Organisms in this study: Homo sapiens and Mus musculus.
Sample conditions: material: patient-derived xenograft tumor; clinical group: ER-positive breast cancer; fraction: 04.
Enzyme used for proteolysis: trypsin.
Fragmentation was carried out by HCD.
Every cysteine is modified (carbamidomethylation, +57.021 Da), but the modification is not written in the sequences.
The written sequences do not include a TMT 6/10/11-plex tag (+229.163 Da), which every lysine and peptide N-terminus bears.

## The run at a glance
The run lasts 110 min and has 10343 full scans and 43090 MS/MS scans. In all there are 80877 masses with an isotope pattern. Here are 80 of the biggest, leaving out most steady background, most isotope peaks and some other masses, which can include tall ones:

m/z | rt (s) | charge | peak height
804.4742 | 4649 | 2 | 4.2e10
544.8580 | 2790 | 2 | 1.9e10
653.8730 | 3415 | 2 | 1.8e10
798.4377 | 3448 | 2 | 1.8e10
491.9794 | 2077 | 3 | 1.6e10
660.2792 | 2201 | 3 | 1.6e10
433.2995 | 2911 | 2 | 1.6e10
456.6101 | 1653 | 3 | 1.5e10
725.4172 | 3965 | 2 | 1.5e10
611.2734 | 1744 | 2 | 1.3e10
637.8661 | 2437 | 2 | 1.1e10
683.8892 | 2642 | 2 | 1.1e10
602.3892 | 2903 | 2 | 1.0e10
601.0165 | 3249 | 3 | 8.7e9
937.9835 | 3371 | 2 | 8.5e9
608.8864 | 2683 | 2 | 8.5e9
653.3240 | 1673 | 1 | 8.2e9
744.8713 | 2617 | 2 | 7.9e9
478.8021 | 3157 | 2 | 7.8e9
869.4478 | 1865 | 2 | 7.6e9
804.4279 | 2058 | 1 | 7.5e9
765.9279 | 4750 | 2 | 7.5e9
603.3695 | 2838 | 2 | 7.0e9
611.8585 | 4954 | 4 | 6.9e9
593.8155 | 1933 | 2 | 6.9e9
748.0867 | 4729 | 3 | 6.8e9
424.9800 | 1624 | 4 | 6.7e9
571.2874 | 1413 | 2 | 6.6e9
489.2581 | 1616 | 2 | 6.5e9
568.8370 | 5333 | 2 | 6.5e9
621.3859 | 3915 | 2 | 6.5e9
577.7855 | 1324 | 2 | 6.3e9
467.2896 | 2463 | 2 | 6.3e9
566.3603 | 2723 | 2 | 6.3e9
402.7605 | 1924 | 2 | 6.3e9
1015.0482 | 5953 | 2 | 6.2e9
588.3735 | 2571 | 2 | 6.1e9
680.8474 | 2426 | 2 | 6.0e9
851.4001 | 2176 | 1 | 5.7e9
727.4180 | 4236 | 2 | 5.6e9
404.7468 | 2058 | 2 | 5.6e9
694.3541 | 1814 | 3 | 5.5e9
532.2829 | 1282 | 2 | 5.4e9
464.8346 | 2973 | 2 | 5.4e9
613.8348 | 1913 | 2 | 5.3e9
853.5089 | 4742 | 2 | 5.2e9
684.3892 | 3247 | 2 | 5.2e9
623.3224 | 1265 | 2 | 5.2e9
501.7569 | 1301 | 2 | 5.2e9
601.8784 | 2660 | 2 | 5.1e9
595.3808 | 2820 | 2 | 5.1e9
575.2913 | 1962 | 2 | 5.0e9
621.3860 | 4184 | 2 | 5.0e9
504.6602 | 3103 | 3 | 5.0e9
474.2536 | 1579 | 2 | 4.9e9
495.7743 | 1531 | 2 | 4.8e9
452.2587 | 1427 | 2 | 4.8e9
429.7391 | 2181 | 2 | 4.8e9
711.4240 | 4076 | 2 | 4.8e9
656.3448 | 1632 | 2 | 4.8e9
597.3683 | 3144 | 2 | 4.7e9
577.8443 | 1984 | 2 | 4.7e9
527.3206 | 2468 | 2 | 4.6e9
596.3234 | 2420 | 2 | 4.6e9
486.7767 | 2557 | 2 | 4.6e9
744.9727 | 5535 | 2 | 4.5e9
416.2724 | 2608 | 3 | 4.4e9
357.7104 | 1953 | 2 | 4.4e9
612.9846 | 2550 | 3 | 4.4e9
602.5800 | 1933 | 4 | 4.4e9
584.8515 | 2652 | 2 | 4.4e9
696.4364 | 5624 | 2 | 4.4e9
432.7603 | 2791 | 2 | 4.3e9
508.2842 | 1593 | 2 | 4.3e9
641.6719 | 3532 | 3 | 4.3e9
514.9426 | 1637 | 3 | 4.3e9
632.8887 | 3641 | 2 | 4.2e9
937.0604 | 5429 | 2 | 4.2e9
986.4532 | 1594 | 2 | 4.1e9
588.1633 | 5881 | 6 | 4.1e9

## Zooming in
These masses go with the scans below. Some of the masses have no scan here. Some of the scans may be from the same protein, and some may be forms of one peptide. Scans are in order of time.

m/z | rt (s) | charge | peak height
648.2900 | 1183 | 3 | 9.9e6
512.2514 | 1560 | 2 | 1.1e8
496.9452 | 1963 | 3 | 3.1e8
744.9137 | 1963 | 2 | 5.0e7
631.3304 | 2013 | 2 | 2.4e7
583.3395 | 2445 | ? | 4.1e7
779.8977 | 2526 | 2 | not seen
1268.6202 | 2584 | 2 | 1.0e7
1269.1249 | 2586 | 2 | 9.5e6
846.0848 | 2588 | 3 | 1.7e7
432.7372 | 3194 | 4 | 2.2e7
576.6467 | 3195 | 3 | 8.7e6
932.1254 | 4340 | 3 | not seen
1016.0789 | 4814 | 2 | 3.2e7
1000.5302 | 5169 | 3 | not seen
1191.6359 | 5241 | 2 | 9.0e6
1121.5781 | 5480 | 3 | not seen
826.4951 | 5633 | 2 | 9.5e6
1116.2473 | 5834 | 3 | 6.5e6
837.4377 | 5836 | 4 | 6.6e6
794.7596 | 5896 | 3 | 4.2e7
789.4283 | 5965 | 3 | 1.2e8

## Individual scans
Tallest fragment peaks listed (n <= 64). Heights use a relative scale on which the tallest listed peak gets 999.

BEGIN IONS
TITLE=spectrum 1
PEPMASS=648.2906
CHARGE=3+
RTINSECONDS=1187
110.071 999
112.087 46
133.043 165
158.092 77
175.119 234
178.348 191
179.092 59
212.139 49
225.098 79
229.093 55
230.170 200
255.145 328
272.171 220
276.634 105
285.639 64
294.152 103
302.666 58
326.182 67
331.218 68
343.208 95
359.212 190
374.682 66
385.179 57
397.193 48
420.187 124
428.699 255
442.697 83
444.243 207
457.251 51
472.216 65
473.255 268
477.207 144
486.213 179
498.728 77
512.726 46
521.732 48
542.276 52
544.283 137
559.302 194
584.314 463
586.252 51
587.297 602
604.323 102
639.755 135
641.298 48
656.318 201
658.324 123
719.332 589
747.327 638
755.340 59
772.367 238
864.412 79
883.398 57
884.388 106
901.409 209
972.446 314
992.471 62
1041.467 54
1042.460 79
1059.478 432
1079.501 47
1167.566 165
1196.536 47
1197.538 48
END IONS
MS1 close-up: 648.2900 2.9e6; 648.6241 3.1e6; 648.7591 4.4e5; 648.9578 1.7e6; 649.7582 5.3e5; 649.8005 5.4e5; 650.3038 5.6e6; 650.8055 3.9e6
Possible peptides:
#1 ENNCHSAENNSNAPR [secure]
From: N-acetyltransferase ESCO2 (ESCO2, Q56NI9, Homo sapiens)
Labelled peaks:
- 175.119: y_1
- 272.171: y_2
- 343.208: y_3
- 457.251: y_4
- 544.283: y_5
- 658.324: y_6
- 772.367: y_7
- 901.409: y_8
- 972.446: y_9
- 1059.478: y_10
- 1196.536: y_11
- 359.212: b_1
- 473.255: b_2
- 587.297: b_3
- 747.327: b_4
- 884.388: b_5
- 442.697: b_5^2
- 486.213: b_6^2
- 1042.460: b_7
- 521.732: b_7^2
- 586.252: b_8^2
- 158.092: y_1-NH3
- 255.145: y_2-NH3
- 326.182: y_3-NH3
- 641.298: y_6-NH3
- 755.340: y_7-NH3
- 883.398: y_8-H2O
- 1041.467: y_10-H2O
- 477.207: b_6-H2O^2
- 512.726: b_7-H2O^2
- 331.218: a_1
- 559.302: a_3
- 719.332: a_4
- 225.098: HS internal
- 229.093: NN internal
- 110.071: immonium H
- 112.087: immonium R-NH3
- 133.043: immonium C(cam)
- 230.170: cleaved tag
- 1197.538: y_11 iso1

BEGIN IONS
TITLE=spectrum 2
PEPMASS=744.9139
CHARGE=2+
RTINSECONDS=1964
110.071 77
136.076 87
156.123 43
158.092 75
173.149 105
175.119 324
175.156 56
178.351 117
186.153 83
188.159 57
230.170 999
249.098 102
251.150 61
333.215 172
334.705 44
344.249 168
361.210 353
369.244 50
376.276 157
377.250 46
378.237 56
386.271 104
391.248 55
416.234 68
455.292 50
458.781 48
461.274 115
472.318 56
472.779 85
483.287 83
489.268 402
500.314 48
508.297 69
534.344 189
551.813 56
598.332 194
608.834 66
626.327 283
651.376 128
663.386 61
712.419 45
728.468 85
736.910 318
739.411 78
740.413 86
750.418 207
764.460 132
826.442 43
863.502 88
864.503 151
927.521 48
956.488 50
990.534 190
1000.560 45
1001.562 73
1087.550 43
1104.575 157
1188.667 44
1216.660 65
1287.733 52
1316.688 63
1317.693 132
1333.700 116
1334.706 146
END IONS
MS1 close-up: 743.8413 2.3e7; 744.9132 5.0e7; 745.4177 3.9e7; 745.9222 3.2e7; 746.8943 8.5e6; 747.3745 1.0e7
Possible peptides:
#1 MQHLSEGTK [secure]
From: Acyl-CoA-binding domain-containing protein 5 (ACBD5, Q5T8D3, Homo sapiens)
Labelled peaks:
- 376.276: y_1
- 534.344: y_3
- 663.386: y_4
- 750.418: y_5
- 863.502: y_6
- 1000.560: y_7
- 361.210: b_1
- 489.268: b_2
- 626.327: b_3
- 739.411: b_4
- 826.442: b_5
- 333.215: a_1
- 461.274: a_2
- 598.332: a_3
- 110.071: immonium H
- 230.170: cleaved tag

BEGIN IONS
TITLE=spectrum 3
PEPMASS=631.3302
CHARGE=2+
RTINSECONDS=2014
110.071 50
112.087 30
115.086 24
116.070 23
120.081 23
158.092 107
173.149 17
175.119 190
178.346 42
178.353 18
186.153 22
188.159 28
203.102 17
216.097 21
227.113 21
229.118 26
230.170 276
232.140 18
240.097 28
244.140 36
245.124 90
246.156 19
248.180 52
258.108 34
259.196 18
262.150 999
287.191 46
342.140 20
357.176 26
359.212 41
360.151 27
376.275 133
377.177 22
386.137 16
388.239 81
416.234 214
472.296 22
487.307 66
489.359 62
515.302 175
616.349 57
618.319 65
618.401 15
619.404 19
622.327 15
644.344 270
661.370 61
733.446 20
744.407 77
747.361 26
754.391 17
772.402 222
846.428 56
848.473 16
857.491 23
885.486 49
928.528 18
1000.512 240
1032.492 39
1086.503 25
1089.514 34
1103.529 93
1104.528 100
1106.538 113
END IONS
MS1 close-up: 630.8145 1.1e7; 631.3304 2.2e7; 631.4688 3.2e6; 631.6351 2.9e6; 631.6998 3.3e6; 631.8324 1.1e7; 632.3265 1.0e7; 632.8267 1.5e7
Possible peptides:
#1 GEVEQLDSR [secure]
From: Consortin (CNST, Q6PJW8, Homo sapiens)
Labelled peaks:
- 175.119: y_1
- 262.150: y_2
- 377.177: y_3
- 618.319: y_5
- 747.361: y_6
- 846.428: y_7
- 287.191: b_1
- 416.234: b_2
- 515.302: b_3
- 644.344: b_4
- 772.402: b_5
- 885.486: b_6
- 1000.512: b_7
- 158.092: y_1-NH3
- 244.140: y_2-H2O
- 245.124: y_2-NH3
- 360.151: y_3-NH3
- 754.391: b_5-H2O
- 259.196: a_1
- 388.239: a_2
- 487.307: a_3
- 616.349: a_4
- 744.407: a_5
- 857.491: a_6
- 622.327: precursor-H2O^2
- 229.118: EV internal
- 240.097: EQ-H2O internal
- 258.108: EQ internal
- 357.176: VEQ internal
- 112.087: immonium R-NH3
- 230.170: cleaved tag

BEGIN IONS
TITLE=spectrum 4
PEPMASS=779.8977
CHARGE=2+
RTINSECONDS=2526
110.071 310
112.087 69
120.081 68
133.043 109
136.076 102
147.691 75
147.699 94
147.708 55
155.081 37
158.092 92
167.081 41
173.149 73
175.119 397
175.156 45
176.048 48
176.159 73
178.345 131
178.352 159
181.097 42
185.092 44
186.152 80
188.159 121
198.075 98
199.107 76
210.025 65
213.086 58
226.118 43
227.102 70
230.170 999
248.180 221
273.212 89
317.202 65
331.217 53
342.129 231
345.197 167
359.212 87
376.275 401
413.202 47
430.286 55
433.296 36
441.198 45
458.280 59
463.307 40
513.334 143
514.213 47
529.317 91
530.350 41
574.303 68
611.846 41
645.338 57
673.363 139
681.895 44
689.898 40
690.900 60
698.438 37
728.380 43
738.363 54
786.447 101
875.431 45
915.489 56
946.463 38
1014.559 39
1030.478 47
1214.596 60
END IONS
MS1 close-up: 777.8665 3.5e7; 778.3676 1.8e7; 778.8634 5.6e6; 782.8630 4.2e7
Possible peptides:
#1 DIAPSEEAINDR [probable]
From: Puratrophin-1 (PLEKHG4, Q58EX7, Homo sapiens)
Labelled peaks:
- 175.119: y_1
- 1030.478: y_9
- 1214.596: y_11
- 345.197: b_1
- 458.280: b_2
- 529.317: b_3
- 158.092: y_1-NH3
- 317.202: a_1
- 430.286: a_2
- 112.087: immonium R-NH3
- 230.170: cleaved tag

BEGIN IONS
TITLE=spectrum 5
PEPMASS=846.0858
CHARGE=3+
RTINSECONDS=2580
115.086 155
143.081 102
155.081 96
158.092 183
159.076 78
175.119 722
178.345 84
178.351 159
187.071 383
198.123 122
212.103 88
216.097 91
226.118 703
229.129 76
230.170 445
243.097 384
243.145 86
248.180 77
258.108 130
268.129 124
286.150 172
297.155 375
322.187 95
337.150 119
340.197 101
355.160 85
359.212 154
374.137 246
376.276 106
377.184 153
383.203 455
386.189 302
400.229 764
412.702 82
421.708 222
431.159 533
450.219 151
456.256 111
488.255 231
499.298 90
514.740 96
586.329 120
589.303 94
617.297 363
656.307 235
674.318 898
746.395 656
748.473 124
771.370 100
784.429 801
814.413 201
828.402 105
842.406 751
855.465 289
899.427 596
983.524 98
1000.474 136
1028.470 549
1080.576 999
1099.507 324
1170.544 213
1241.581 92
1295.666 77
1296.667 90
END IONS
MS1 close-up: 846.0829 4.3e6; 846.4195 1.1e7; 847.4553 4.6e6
Possible peptides:
#1 EEEGPAGEAAASQPQAPTSVPGAR [secure]
From: DNA polymerase epsilon subunit 4 (POLE4, Q9NR33, Homo sapiens)
Labelled peaks:
- 175.119: y_1
- 400.229: y_4
- 499.298: y_5
- 586.329: y_6
- 784.429: y_8
- 855.465: y_9
- 983.524: y_10
- 1080.576: y_11
- 1295.666: y_13
- 359.212: b_1
- 488.255: b_2
- 617.297: b_3
- 674.318: b_4
- 771.370: b_5
- 842.406: b_6
- 899.427: b_7
- 1028.470: b_8
- 1099.507: b_9
- 1170.544: b_10
- 1241.581: b_11
- 158.092: y_1-NH3
- 229.129: y_2-NH3
- 286.150: y_3-NH3
- 383.203: y_4-NH3
- 656.307: b_4-H2O
- 589.303: a_3
- 814.413: a_6
- 1000.474: a_8
- 115.086: AA-CO internal
- 143.081: AA internal
- 155.081: GP internal
- 159.076: AS internal
- 187.071: EG internal
- 198.123: QP-CO internal
- 216.097: SQ internal
- 226.118: QP internal
- 258.108: AGE internal
- 297.155: PQA internal
- 355.160: EGPA internal
- 230.170: cleaved tag
- 1296.667: y_13 iso1

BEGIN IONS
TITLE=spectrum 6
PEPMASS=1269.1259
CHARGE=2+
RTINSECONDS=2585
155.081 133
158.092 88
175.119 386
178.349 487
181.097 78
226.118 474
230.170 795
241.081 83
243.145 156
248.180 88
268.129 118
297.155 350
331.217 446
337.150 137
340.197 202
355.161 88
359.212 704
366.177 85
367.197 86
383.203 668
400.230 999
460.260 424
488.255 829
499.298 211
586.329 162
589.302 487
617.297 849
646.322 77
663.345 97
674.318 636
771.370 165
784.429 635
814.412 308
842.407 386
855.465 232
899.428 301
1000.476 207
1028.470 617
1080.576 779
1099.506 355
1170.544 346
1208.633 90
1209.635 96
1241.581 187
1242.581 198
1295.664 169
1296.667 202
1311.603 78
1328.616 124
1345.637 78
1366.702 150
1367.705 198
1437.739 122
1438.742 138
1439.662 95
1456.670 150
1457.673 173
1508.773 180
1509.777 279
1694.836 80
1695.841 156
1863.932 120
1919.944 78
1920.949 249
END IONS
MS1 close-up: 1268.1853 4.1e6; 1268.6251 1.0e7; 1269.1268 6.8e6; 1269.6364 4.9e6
Possible peptides:
#1 EEEGPAGEAAASQPQAPTSVPGAR via the M+1 peak [secure]
From: DNA polymerase epsilon subunit 4 (POLE4, Q9NR33, Homo sapiens)
Labelled peaks:
- 175.119: y_1
- 400.230: y_4
- 499.298: y_5
- 586.329: y_6
- 784.429: y_8
- 855.465: y_9
- 1080.576: y_11
- 1208.633: y_12
- 1295.664: y_13
- 1366.702: y_14
- 1437.739: y_15
- 1508.773: y_16
- 1694.836: y_18
- 1919.944: y_21
- 359.212: b_1
- 488.255: b_2
- 617.297: b_3
- 674.318: b_4
- 771.370: b_5
- 842.407: b_6
- 899.428: b_7
- 1028.470: b_8
- 1099.506: b_9
- 1170.544: b_10
- 1241.581: b_11
- 1328.616: b_12
- 1456.670: b_13
- 158.092: y_1-NH3
- 383.203: y_4-NH3
- 331.217: a_1
- 460.260: a_2
- 589.302: a_3
- 646.322: a_4
- 814.412: a_6
- 1000.476: a_8
- 155.081: GP internal
- 226.118: QP internal
- 297.155: PQA internal
- 355.161: EGPA internal
- 230.170: cleaved tag
- 1209.635: y_12 iso1
- 1242.581: b_11 iso1
- 1296.667: y_13 iso1
- 1367.705: y_14 iso1
- 1438.742: y_15 iso1
- 1457.673: b_13 iso1
- 1509.777: y_16 iso1
- 1695.841: y_18 iso1
- 1920.949: y_21 iso1

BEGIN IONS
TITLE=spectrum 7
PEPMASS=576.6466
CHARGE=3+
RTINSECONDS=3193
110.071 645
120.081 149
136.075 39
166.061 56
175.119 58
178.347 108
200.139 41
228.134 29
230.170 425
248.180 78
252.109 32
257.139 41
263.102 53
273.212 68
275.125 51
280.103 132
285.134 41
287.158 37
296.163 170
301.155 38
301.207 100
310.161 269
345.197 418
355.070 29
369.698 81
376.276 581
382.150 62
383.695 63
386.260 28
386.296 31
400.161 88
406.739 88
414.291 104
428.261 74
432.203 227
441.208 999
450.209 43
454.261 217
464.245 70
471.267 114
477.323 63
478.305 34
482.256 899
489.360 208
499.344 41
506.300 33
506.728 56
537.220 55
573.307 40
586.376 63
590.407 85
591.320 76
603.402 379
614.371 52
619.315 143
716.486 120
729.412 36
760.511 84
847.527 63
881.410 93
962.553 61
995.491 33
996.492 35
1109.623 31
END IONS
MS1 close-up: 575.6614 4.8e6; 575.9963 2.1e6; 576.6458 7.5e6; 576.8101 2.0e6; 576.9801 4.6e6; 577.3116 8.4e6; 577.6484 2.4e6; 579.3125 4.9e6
Possible peptides:
#1 DHHFDMINIK [secure]
From: NADH dehydrogenase [ubiquinone] 1 alpha subcomplex assembly factor 4 (NDUFAF4, Q9P032, Homo sapiens)
Labelled peaks:
- 376.276: y_1
- 489.360: y_2
- 603.402: y_3
- 716.486: y_4
- 847.527: y_5
- 962.553: y_6
- 1109.623: y_7
- 345.197: b_1
- 482.256: b_2
- 619.315: b_3
- 310.161: b_3^2
- 383.695: b_4^2
- 881.410: b_5
- 441.208: b_5^2
- 506.728: b_6^2
- 586.376: y_3-NH3
- 464.245: b_2-H2O
- 301.155: b_3-H2O^2
- 432.203: b_5-H2O^2
- 454.261: a_2
- 591.320: a_3
- 200.139: IN-CO internal
- 228.134: IN internal
- 257.139: HF-CO internal
- 263.102: FD internal
- 275.125: HH internal
- 285.134: HF internal
- 400.161: HFD internal
- 537.220: HHFD internal
- 110.071: immonium H
- 120.081: immonium F
- 230.170: cleaved tag

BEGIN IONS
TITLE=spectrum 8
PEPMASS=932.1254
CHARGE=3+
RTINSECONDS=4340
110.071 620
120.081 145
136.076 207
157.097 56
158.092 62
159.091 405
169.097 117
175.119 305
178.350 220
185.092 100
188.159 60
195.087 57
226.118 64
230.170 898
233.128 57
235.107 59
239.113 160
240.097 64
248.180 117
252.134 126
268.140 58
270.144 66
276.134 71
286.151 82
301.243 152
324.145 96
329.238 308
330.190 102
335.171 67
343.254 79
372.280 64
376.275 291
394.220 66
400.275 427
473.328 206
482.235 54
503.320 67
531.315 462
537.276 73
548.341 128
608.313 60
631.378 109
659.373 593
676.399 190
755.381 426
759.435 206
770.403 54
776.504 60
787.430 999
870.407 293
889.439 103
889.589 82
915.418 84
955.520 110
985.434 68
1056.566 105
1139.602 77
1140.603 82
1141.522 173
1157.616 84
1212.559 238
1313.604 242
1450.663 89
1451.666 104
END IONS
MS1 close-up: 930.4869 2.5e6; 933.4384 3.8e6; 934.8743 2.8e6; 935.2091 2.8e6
Possible peptides:
#1 VAMQQPATTWHTAGVDDFASFQR via the M+1 peak [secure]
From: GATOR1 complex protein DEPDC5 (DEPDC5, O75140, Homo sapiens)
Labelled peaks:
- 175.119: y_1
- 537.276: y_4
- 608.313: y_5
- 755.381: y_6
- 870.407: y_7
- 985.434: y_8
- 1141.522: y_10
- 1212.559: y_11
- 1313.604: y_12
- 1450.663: y_13
- 329.238: b_1
- 400.275: b_2
- 531.315: b_3
- 659.373: b_4
- 787.430: b_5
- 955.520: b_7
- 1056.566: b_8
- 1157.616: b_9
- 158.092: y_1-NH3
- 286.151: y_2-NH3
- 770.403: b_5-NH3
- 1139.602: b_9-H2O
- 301.243: a_1
- 372.280: a_2
- 503.320: a_3
- 631.378: a_4
- 759.435: a_5
- 157.097: GV internal
- 169.097: PA internal
- 226.118: QP internal
- 235.107: SF internal
- 239.113: HT internal
- 252.134: PAT-H2O internal
- 270.144: PAT internal
- 276.134: FQ internal
- 324.145: WH internal
- 110.071: immonium H
- 120.081: immonium F
- 159.091: immonium W
- 230.170: cleaved tag
- 1140.603: b_9-H2O iso1
- 1451.666: y_13 iso1

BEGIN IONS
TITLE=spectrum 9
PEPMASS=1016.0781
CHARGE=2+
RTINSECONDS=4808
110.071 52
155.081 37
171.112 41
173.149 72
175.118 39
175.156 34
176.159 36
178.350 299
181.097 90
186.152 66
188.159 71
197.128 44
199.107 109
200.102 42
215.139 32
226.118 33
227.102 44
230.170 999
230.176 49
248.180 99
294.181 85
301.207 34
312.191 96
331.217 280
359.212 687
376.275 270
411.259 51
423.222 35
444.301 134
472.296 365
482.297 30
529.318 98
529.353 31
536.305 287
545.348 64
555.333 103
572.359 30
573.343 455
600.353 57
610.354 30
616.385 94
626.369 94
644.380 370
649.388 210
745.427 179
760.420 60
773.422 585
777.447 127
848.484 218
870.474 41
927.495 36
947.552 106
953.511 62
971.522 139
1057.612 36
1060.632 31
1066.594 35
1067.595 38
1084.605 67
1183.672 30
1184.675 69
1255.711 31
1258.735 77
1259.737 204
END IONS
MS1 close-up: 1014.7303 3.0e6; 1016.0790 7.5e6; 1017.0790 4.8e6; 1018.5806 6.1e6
Possible peptides:
#1 ELTAEPTIVAQLCK [secure]
From: Thiamine-triphosphatase (THTPA, Q9BU02, Homo sapiens)
Labelled peaks:
- 376.275: y_1
- 536.305: y_2
- 649.388: y_3
- 777.447: y_4
- 848.484: y_5
- 947.552: y_6
- 1060.632: y_7
- 1258.735: y_9
- 359.212: b_1
- 472.296: b_2
- 573.343: b_3
- 644.380: b_4
- 773.422: b_5
- 870.474: b_6
- 971.522: b_7
- 1084.605: b_8
- 1183.672: b_9
- 760.420: y_4-NH3
- 555.333: b_3-H2O
- 626.369: b_4-H2O
- 953.511: b_7-H2O
- 1066.594: b_8-H2O
- 331.217: a_1
- 444.301: a_2
- 545.348: a_3
- 616.385: a_4
- 745.427: a_5
- 171.112: VA internal
- 181.097: PT-H2O internal
- 197.128: LT-H2O internal
- 199.107: PT internal
- 200.102: AQ internal
- 215.139: LT internal
- 227.102: EP internal
- 294.181: PTI-H2O internal
- 312.191: PTI internal
- 411.259: PTIV internal
- 482.297: PTIVA internal
- 610.354: PTIVAQ internal
- 230.170: cleaved tag
- 1067.595: b_8-H2O iso1

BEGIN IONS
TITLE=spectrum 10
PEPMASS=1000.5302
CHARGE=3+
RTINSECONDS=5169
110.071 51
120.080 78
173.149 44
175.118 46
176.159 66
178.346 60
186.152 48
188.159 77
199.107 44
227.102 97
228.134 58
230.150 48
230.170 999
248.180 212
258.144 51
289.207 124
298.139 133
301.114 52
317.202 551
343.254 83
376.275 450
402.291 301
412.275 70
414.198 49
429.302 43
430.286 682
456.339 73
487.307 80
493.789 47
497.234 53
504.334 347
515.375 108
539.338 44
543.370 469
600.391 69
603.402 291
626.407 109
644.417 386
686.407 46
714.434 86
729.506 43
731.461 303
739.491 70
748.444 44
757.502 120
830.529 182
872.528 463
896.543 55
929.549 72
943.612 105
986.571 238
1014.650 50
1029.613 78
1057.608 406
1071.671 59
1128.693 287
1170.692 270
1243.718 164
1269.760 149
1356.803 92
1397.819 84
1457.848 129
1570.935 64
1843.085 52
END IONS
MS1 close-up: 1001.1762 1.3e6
Possible peptides: unknown
Seems to contain ions of: SIITLDGGALVQVQK [z=2] - y_1 376.275, b_2 430.286, y_2 504.334, b_3 543.370, y_3 603.402, b_4 644.417, y_4 731.461, b_5 757.502, y_5 830.529, b_6 872.528, b_7 929.549, y_6 943.612, b_8 986.571, y_7 1014.650, b_9 1057.608, y_8 1071.671, y_9 1128.693, b_10 1170.692, y_10 1243.718, b_11 1269.760, y_11 1356.803, b_12 1397.819, y_12 1457.848, y_13 1570.935

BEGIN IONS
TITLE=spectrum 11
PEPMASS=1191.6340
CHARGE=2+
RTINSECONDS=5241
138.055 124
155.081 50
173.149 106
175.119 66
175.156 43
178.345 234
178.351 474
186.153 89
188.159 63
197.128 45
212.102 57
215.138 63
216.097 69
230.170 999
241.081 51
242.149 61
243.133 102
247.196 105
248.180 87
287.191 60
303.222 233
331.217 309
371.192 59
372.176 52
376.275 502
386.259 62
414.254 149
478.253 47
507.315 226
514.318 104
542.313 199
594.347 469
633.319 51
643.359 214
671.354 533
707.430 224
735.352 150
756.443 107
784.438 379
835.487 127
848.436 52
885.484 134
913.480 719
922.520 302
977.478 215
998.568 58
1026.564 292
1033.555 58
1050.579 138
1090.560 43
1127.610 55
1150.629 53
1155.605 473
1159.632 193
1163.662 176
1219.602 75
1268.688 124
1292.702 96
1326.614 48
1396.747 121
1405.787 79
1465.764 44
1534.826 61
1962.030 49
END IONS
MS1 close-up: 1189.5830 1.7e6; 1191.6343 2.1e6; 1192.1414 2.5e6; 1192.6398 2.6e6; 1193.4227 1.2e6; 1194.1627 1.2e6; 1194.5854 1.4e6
Possible peptides:
#1 TM[Oxidation]QELEIELQSQLSMK [secure]
From: Keratin, type I cytoskeletal 15 (KRT15, P19012, Homo sapiens) (or a close relative), a common contaminant
Labelled peaks:
- 376.275: y_1
- 507.315: y_2
- 594.347: y_3
- 707.430: y_4
- 835.487: y_5
- 922.520: y_6
- 1050.579: y_7
- 1163.662: y_8
- 1292.702: y_9
- 1405.787: y_10
- 1534.826: y_11
- 331.217: b_1
- 478.253: b_2
- 735.352: b_4
- 848.436: b_5
- 977.478: b_6
- 1090.560: b_7
- 1219.602: b_8
- 1033.555: y_7-NH3
- 414.254: b_2-CH4SO
- 542.313: b_3-CH4SO
- 671.354: b_4-CH4SO
- 784.438: b_5-CH4SO
- 913.480: b_6-CH4SO
- 1026.564: b_7-CH4SO
- 1155.605: b_8-CH4SO
- 1268.688: b_9-CH4SO
- 1396.747: b_10-CH4SO
- 303.222: a_1
- 1159.632: precursor-CH4SO^2
- 371.192: QEL internal
- 372.176: ELE internal
- 230.170: cleaved tag

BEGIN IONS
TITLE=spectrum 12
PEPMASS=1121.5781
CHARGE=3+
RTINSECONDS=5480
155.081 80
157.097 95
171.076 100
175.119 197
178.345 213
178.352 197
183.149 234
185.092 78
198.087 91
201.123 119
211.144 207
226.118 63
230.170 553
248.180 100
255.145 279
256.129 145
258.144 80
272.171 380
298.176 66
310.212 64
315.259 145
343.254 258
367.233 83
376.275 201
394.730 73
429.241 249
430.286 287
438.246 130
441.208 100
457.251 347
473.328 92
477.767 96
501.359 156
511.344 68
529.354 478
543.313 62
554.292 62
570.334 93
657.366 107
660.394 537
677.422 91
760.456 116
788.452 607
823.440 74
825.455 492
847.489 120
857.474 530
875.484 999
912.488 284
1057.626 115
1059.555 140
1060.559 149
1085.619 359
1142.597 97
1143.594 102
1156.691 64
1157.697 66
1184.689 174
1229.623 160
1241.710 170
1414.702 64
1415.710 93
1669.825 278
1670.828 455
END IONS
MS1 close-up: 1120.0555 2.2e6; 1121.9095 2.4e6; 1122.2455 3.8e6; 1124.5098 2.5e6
Possible peptides:
#1 ISVMQSPLVGVTSTP[Oxidation]GTGQSMFSPASIGQPR [favoured]
#2 ISVMQSPLVGVTSTPGTGQSM[Oxidation]FSPASIGQPR [outside chance]
From: Nucleoporin NUP35 (NUP35, Q8NFH5, Homo sapiens)
Labelled peaks, assuming the first:
- 175.119: y_1
- 272.171: y_2
- 457.251: y_4
- 570.334: y_5
- 657.366: y_6
- 825.455: y_8
- 912.488: y_9
- 1059.555: y_10
- 343.254: b_1
- 430.286: b_2
- 529.354: b_3
- 660.394: b_4
- 788.452: b_5
- 875.484: b_6
- 1085.619: b_8
- 1184.689: b_9
- 1241.710: b_10
- 255.145: y_2-NH3
- 511.344: b_3-H2O
- 857.474: b_6-H2O
- 315.259: a_1
- 501.359: a_3
- 760.456: a_5
- 847.489: a_6
- 1057.626: a_8
- 1156.691: a_9
- 157.097: VG internal
- 171.076: P[Oxidation]G internal
- 183.149: PL-CO internal
- 185.092: SP internal
- 201.123: VT internal
- 211.144: PL internal
- 226.118: QP internal
- 256.129: SPA internal
- 258.144: GVT internal
- 298.176: SPL internal
- 310.212: PLV internal
- 367.233: PLVG internal
- 554.292: PASIGQ internal
- 230.170: cleaved tag
- 1060.559: y_10 iso1
- 1157.697: a_9 iso1

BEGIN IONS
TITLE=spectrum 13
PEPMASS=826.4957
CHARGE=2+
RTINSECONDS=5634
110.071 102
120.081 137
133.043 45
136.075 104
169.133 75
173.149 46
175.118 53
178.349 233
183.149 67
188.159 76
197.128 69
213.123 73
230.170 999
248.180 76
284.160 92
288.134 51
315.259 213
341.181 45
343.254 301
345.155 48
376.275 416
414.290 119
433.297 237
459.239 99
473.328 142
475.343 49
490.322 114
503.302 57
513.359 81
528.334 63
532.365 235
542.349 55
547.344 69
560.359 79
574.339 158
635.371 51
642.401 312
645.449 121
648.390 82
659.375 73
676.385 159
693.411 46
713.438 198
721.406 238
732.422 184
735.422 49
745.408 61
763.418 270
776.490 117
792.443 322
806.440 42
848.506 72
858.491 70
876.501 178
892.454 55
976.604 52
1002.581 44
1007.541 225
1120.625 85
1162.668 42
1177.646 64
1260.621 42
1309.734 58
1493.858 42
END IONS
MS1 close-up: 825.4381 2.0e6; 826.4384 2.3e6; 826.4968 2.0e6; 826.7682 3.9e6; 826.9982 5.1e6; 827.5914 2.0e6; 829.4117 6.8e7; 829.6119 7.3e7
Possible peptides:
#1 IFGESIMIGVK [secure]
From: Nucleoporin NUP35 (NUP35, Q8NFH5, Homo sapiens)
Labelled peaks:
- 376.275: y_1
- 475.343: y_2
- 532.365: y_3
- 645.449: y_4
- 776.490: y_5
- 976.604: y_7
- 1162.668: y_9
- 1309.734: y_10
- 343.254: b_1
- 490.322: b_2
- 547.344: b_3
- 676.385: b_4
- 763.418: b_5
- 876.501: b_6
- 1007.541: b_7
- 1120.625: b_8
- 1177.646: b_9
- 745.408: b_5-H2O
- 858.491: b_6-H2O
- 315.259: a_1
- 648.390: a_4
- 735.422: a_5
- 848.506: a_6
- 120.081: immonium F
- 230.170: cleaved tag

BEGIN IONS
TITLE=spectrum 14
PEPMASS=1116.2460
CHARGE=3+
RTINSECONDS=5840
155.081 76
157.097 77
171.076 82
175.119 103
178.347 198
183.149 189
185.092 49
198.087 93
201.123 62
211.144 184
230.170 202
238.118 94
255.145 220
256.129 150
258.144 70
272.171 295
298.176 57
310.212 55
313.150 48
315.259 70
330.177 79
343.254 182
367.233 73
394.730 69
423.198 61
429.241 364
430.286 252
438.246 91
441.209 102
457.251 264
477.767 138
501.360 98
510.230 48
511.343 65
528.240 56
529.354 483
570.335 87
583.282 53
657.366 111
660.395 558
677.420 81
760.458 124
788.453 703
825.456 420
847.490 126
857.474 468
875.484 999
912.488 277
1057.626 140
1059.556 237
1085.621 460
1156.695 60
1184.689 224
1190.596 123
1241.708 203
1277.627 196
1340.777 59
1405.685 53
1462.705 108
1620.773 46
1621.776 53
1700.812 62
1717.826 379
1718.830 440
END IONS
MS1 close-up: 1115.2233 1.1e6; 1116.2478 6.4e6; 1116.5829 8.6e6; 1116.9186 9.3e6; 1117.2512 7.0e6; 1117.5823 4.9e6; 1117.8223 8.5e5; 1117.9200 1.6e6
Possible peptides:
#1 ISVMQSPLVGVTSTPGTGQSMFSPASIGQPR [secure]
From: Nucleoporin NUP35 (NUP35, Q8NFH5, Homo sapiens)
Labelled peaks:
- 175.119: y_1
- 272.171: y_2
- 457.251: y_4
- 570.335: y_5
- 657.366: y_6
- 825.456: y_8
- 912.488: y_9
- 1059.556: y_10
- 1190.596: y_11
- 1277.627: y_12
- 1405.685: y_13
- 1462.705: y_14
- 1620.773: y_16
- 1717.826: y_17
- 343.254: b_1
- 430.286: b_2
- 529.354: b_3
- 660.395: b_4
- 788.453: b_5
- 875.484: b_6
- 1085.621: b_8
- 1184.689: b_9
- 1241.708: b_10
- 1340.777: b_11
- 255.145: y_2-NH3
- 1700.812: y_17-NH3
- 511.343: b_3-H2O
- 857.474: b_6-H2O
- 315.259: a_1
- 501.360: a_3
- 760.458: a_5
- 847.490: a_6
- 1057.626: a_8
- 1156.695: a_9
- 155.081: PG internal
- 157.097: VG internal
- 183.149: PL-CO internal
- 185.092: SP internal
- 201.123: VT internal
- 211.144: PL internal
- 238.118: TPG-H2O internal
- 256.129: TPG internal
- 258.144: GVT internal
- 298.176: SPL internal
- 310.212: PLV internal
- 313.150: QSP internal
- 367.233: PLVG internal
- 441.209: PGTGQ internal
- 528.240: PGTGQS internal
- 230.170: cleaved tag
- 1621.776: y_16 iso1
- 1718.830: y_17 iso1

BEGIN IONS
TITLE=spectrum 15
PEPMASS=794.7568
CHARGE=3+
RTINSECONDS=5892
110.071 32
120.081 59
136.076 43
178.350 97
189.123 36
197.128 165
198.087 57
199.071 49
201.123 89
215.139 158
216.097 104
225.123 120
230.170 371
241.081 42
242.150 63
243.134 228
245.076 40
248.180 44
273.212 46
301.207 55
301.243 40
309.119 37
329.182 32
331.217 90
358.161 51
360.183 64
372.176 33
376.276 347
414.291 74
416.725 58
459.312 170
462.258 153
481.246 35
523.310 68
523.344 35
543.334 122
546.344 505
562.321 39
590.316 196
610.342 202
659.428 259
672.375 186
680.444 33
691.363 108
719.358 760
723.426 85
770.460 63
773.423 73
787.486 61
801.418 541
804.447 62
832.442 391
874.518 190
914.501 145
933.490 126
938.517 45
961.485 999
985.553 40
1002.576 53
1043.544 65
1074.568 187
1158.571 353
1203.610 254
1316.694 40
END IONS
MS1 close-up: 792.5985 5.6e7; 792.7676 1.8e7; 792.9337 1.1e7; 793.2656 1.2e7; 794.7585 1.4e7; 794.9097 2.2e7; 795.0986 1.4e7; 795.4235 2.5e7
Possible peptides:
#1 TMQELEIELQSQLSM[Oxidation]K [secure]
From: Keratin, type I cytoskeletal 15 (KRT15, P19012, Homo sapiens) (or a close relative), a common contaminant
Labelled peaks:
- 376.276: y_1
- 523.310: y_2
- 610.342: y_3
- 723.426: y_4
- 938.517: y_6
- 331.217: b_1
- 462.258: b_2
- 590.316: b_3
- 719.358: b_4
- 832.442: b_5
- 961.485: b_6
- 1074.568: b_7
- 1203.610: b_8
- 1316.694: b_9
- 459.312: y_2-CH4SO
- 546.344: y_3-CH4SO
- 659.428: y_4-CH4SO
- 787.486: y_5-CH4SO
- 874.518: y_6-CH4SO
- 1002.576: y_7-CH4SO
- 562.321: a_3
- 691.363: a_4
- 804.447: a_5
- 933.490: a_6
- 773.423: precursor-CH4SO^3
- 198.087: QS-H2O internal
- 201.123: LS internal
- 215.139: EL-CO internal
- 216.097: QS internal
- 225.123: EL-H2O internal
- 242.150: LQ internal
- 243.134: EL internal
- 329.182: LQS internal
- 372.176: ELE internal
- 230.170: cleaved tag

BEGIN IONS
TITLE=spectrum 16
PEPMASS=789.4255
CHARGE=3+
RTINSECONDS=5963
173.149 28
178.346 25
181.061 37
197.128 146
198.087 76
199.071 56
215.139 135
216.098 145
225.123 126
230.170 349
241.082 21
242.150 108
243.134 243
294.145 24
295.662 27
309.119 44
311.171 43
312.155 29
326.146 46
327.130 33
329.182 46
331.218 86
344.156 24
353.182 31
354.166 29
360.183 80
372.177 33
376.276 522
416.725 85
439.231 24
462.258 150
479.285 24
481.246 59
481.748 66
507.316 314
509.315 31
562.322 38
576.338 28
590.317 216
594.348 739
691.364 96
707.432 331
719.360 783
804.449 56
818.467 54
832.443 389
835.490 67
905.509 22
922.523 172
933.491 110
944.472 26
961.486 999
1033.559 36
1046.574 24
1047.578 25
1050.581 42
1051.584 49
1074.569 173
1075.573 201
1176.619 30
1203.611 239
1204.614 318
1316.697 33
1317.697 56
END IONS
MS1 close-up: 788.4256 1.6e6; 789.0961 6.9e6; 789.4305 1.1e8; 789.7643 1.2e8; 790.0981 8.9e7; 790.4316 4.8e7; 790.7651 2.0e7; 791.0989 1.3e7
Compared with scan 15, the neutral mass is about 15.99 Da lighter. Recurring here: scan 15's b_3, b_4, b_5, b_6, b_7, b_8, b_9 and y_1. Shifted by that mass: that scan's y_2 to 507.316, y_3 to 594.348, y_4 to 707.432, y_6 to 922.523.
Possible peptides:
#1 TMQELEIELQSQLSMK [secure]
From: Keratin, type I cytoskeletal 15 (KRT15, P19012, Homo sapiens) (or a close relative), a common contaminant
Labelled peaks:
- 376.276: y_1
- 507.316: y_2
- 594.348: y_3
- 707.432: y_4
- 835.490: y_5
- 922.523: y_6
- 1050.581: y_7
- 331.218: b_1
- 462.258: b_2
- 590.317: b_3
- 719.360: b_4
- 832.443: b_5
- 961.486: b_6
- 1074.569: b_7
- 1203.611: b_8
- 1316.697: b_9
- 576.338: y_3-H2O
- 818.467: y_5-NH3
- 1033.559: y_7-NH3
- 562.322: a_3
- 691.364: a_4
- 804.449: a_5
- 933.491: a_6
- 1046.574: a_7
- 198.087: QS-H2O internal
- 215.139: EL-CO internal
- 216.098: QS internal
- 225.123: EL-H2O internal
- 242.150: LQ internal
- 243.134: EL internal
- 311.171: LQS-H2O internal
- 326.146: QSQ-H2O internal
- 329.182: LQS internal
- 344.156: QSQ internal
- 354.166: ELE-H2O internal
- 372.177: ELE internal
- 230.170: cleaved tag
- 1047.578: a_7 iso1
- 1051.584: y_7 iso1
- 1075.573: b_7 iso1
- 1204.614: b_8 iso1

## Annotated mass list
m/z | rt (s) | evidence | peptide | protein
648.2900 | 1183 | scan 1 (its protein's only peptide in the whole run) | ENNCHSAENNSNAPR | ESCO2 (rests on one peptide)
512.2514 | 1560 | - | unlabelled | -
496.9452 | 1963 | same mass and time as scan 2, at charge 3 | MQHLSEGTK | ACBD5
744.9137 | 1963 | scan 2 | MQHLSEGTK | ACBD5
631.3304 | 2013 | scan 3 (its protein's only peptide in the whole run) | GEVEQLDSR | CNST (rests on one peptide)
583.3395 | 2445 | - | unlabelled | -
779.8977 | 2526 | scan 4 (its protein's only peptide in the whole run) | DIAPSEEAINDR | PLEKHG4 (rests on one peptide)
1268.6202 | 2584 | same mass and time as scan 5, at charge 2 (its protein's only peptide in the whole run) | EEEGPAGEAAASQPQAPTSVPGAR | POLE4 (rests on one peptide)
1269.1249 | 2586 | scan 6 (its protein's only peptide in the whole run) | EEEGPAGEAAASQPQAPTSVPGAR via the M+1 peak | POLE4 (rests on one peptide)
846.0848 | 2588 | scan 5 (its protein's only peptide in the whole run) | EEEGPAGEAAASQPQAPTSVPGAR | POLE4 (rests on one peptide)
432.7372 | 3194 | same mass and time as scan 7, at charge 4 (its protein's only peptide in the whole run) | DHHFDMINIK | NDUFAF4 (rests on one peptide)
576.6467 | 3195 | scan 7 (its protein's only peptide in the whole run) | DHHFDMINIK | NDUFAF4 (rests on one peptide)
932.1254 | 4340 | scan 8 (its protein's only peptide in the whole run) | VAMQQPATTWHTAGVDDFASFQR via the M+1 peak | DEPDC5 (rests on one peptide)
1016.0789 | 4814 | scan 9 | ELTAEPTIVAQLCK | THTPA
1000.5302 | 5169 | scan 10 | unlabelled | -
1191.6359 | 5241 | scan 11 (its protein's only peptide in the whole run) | TM[Oxidation]QELEIELQSQLSMK | KRT15 of Homo sapiens (or a close relative), a contaminant (rests on one peptide)
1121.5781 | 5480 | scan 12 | ISVMQSPLVGVTSTP[Oxidation]GTGQSMFSPASIGQPR (site uncertain) | NUP35
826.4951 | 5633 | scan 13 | IFGESIMIGVK | NUP35
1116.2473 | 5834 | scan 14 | ISVMQSPLVGVTSTPGTGQSMFSPASIGQPR | NUP35
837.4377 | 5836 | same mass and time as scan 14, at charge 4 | ISVMQSPLVGVTSTPGTGQSMFSPASIGQPR | NUP35
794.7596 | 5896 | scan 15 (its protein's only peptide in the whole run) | TMQELEIELQSQLSM[Oxidation]K | KRT15 of Homo sapiens (or a close relative), a contaminant (rests on one peptide)
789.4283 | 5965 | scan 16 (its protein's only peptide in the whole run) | TMQELEIELQSQLSMK | KRT15 of Homo sapiens (or a close relative), a contaminant (rests on one peptide)

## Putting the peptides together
- Scans 12, 13 and 14: 2 peptides of Nucleoporin NUP35 (NUP35, Q8NFH5, Homo sapiens). These scans cover residues 116-146 and 231-241 of its 326 residues.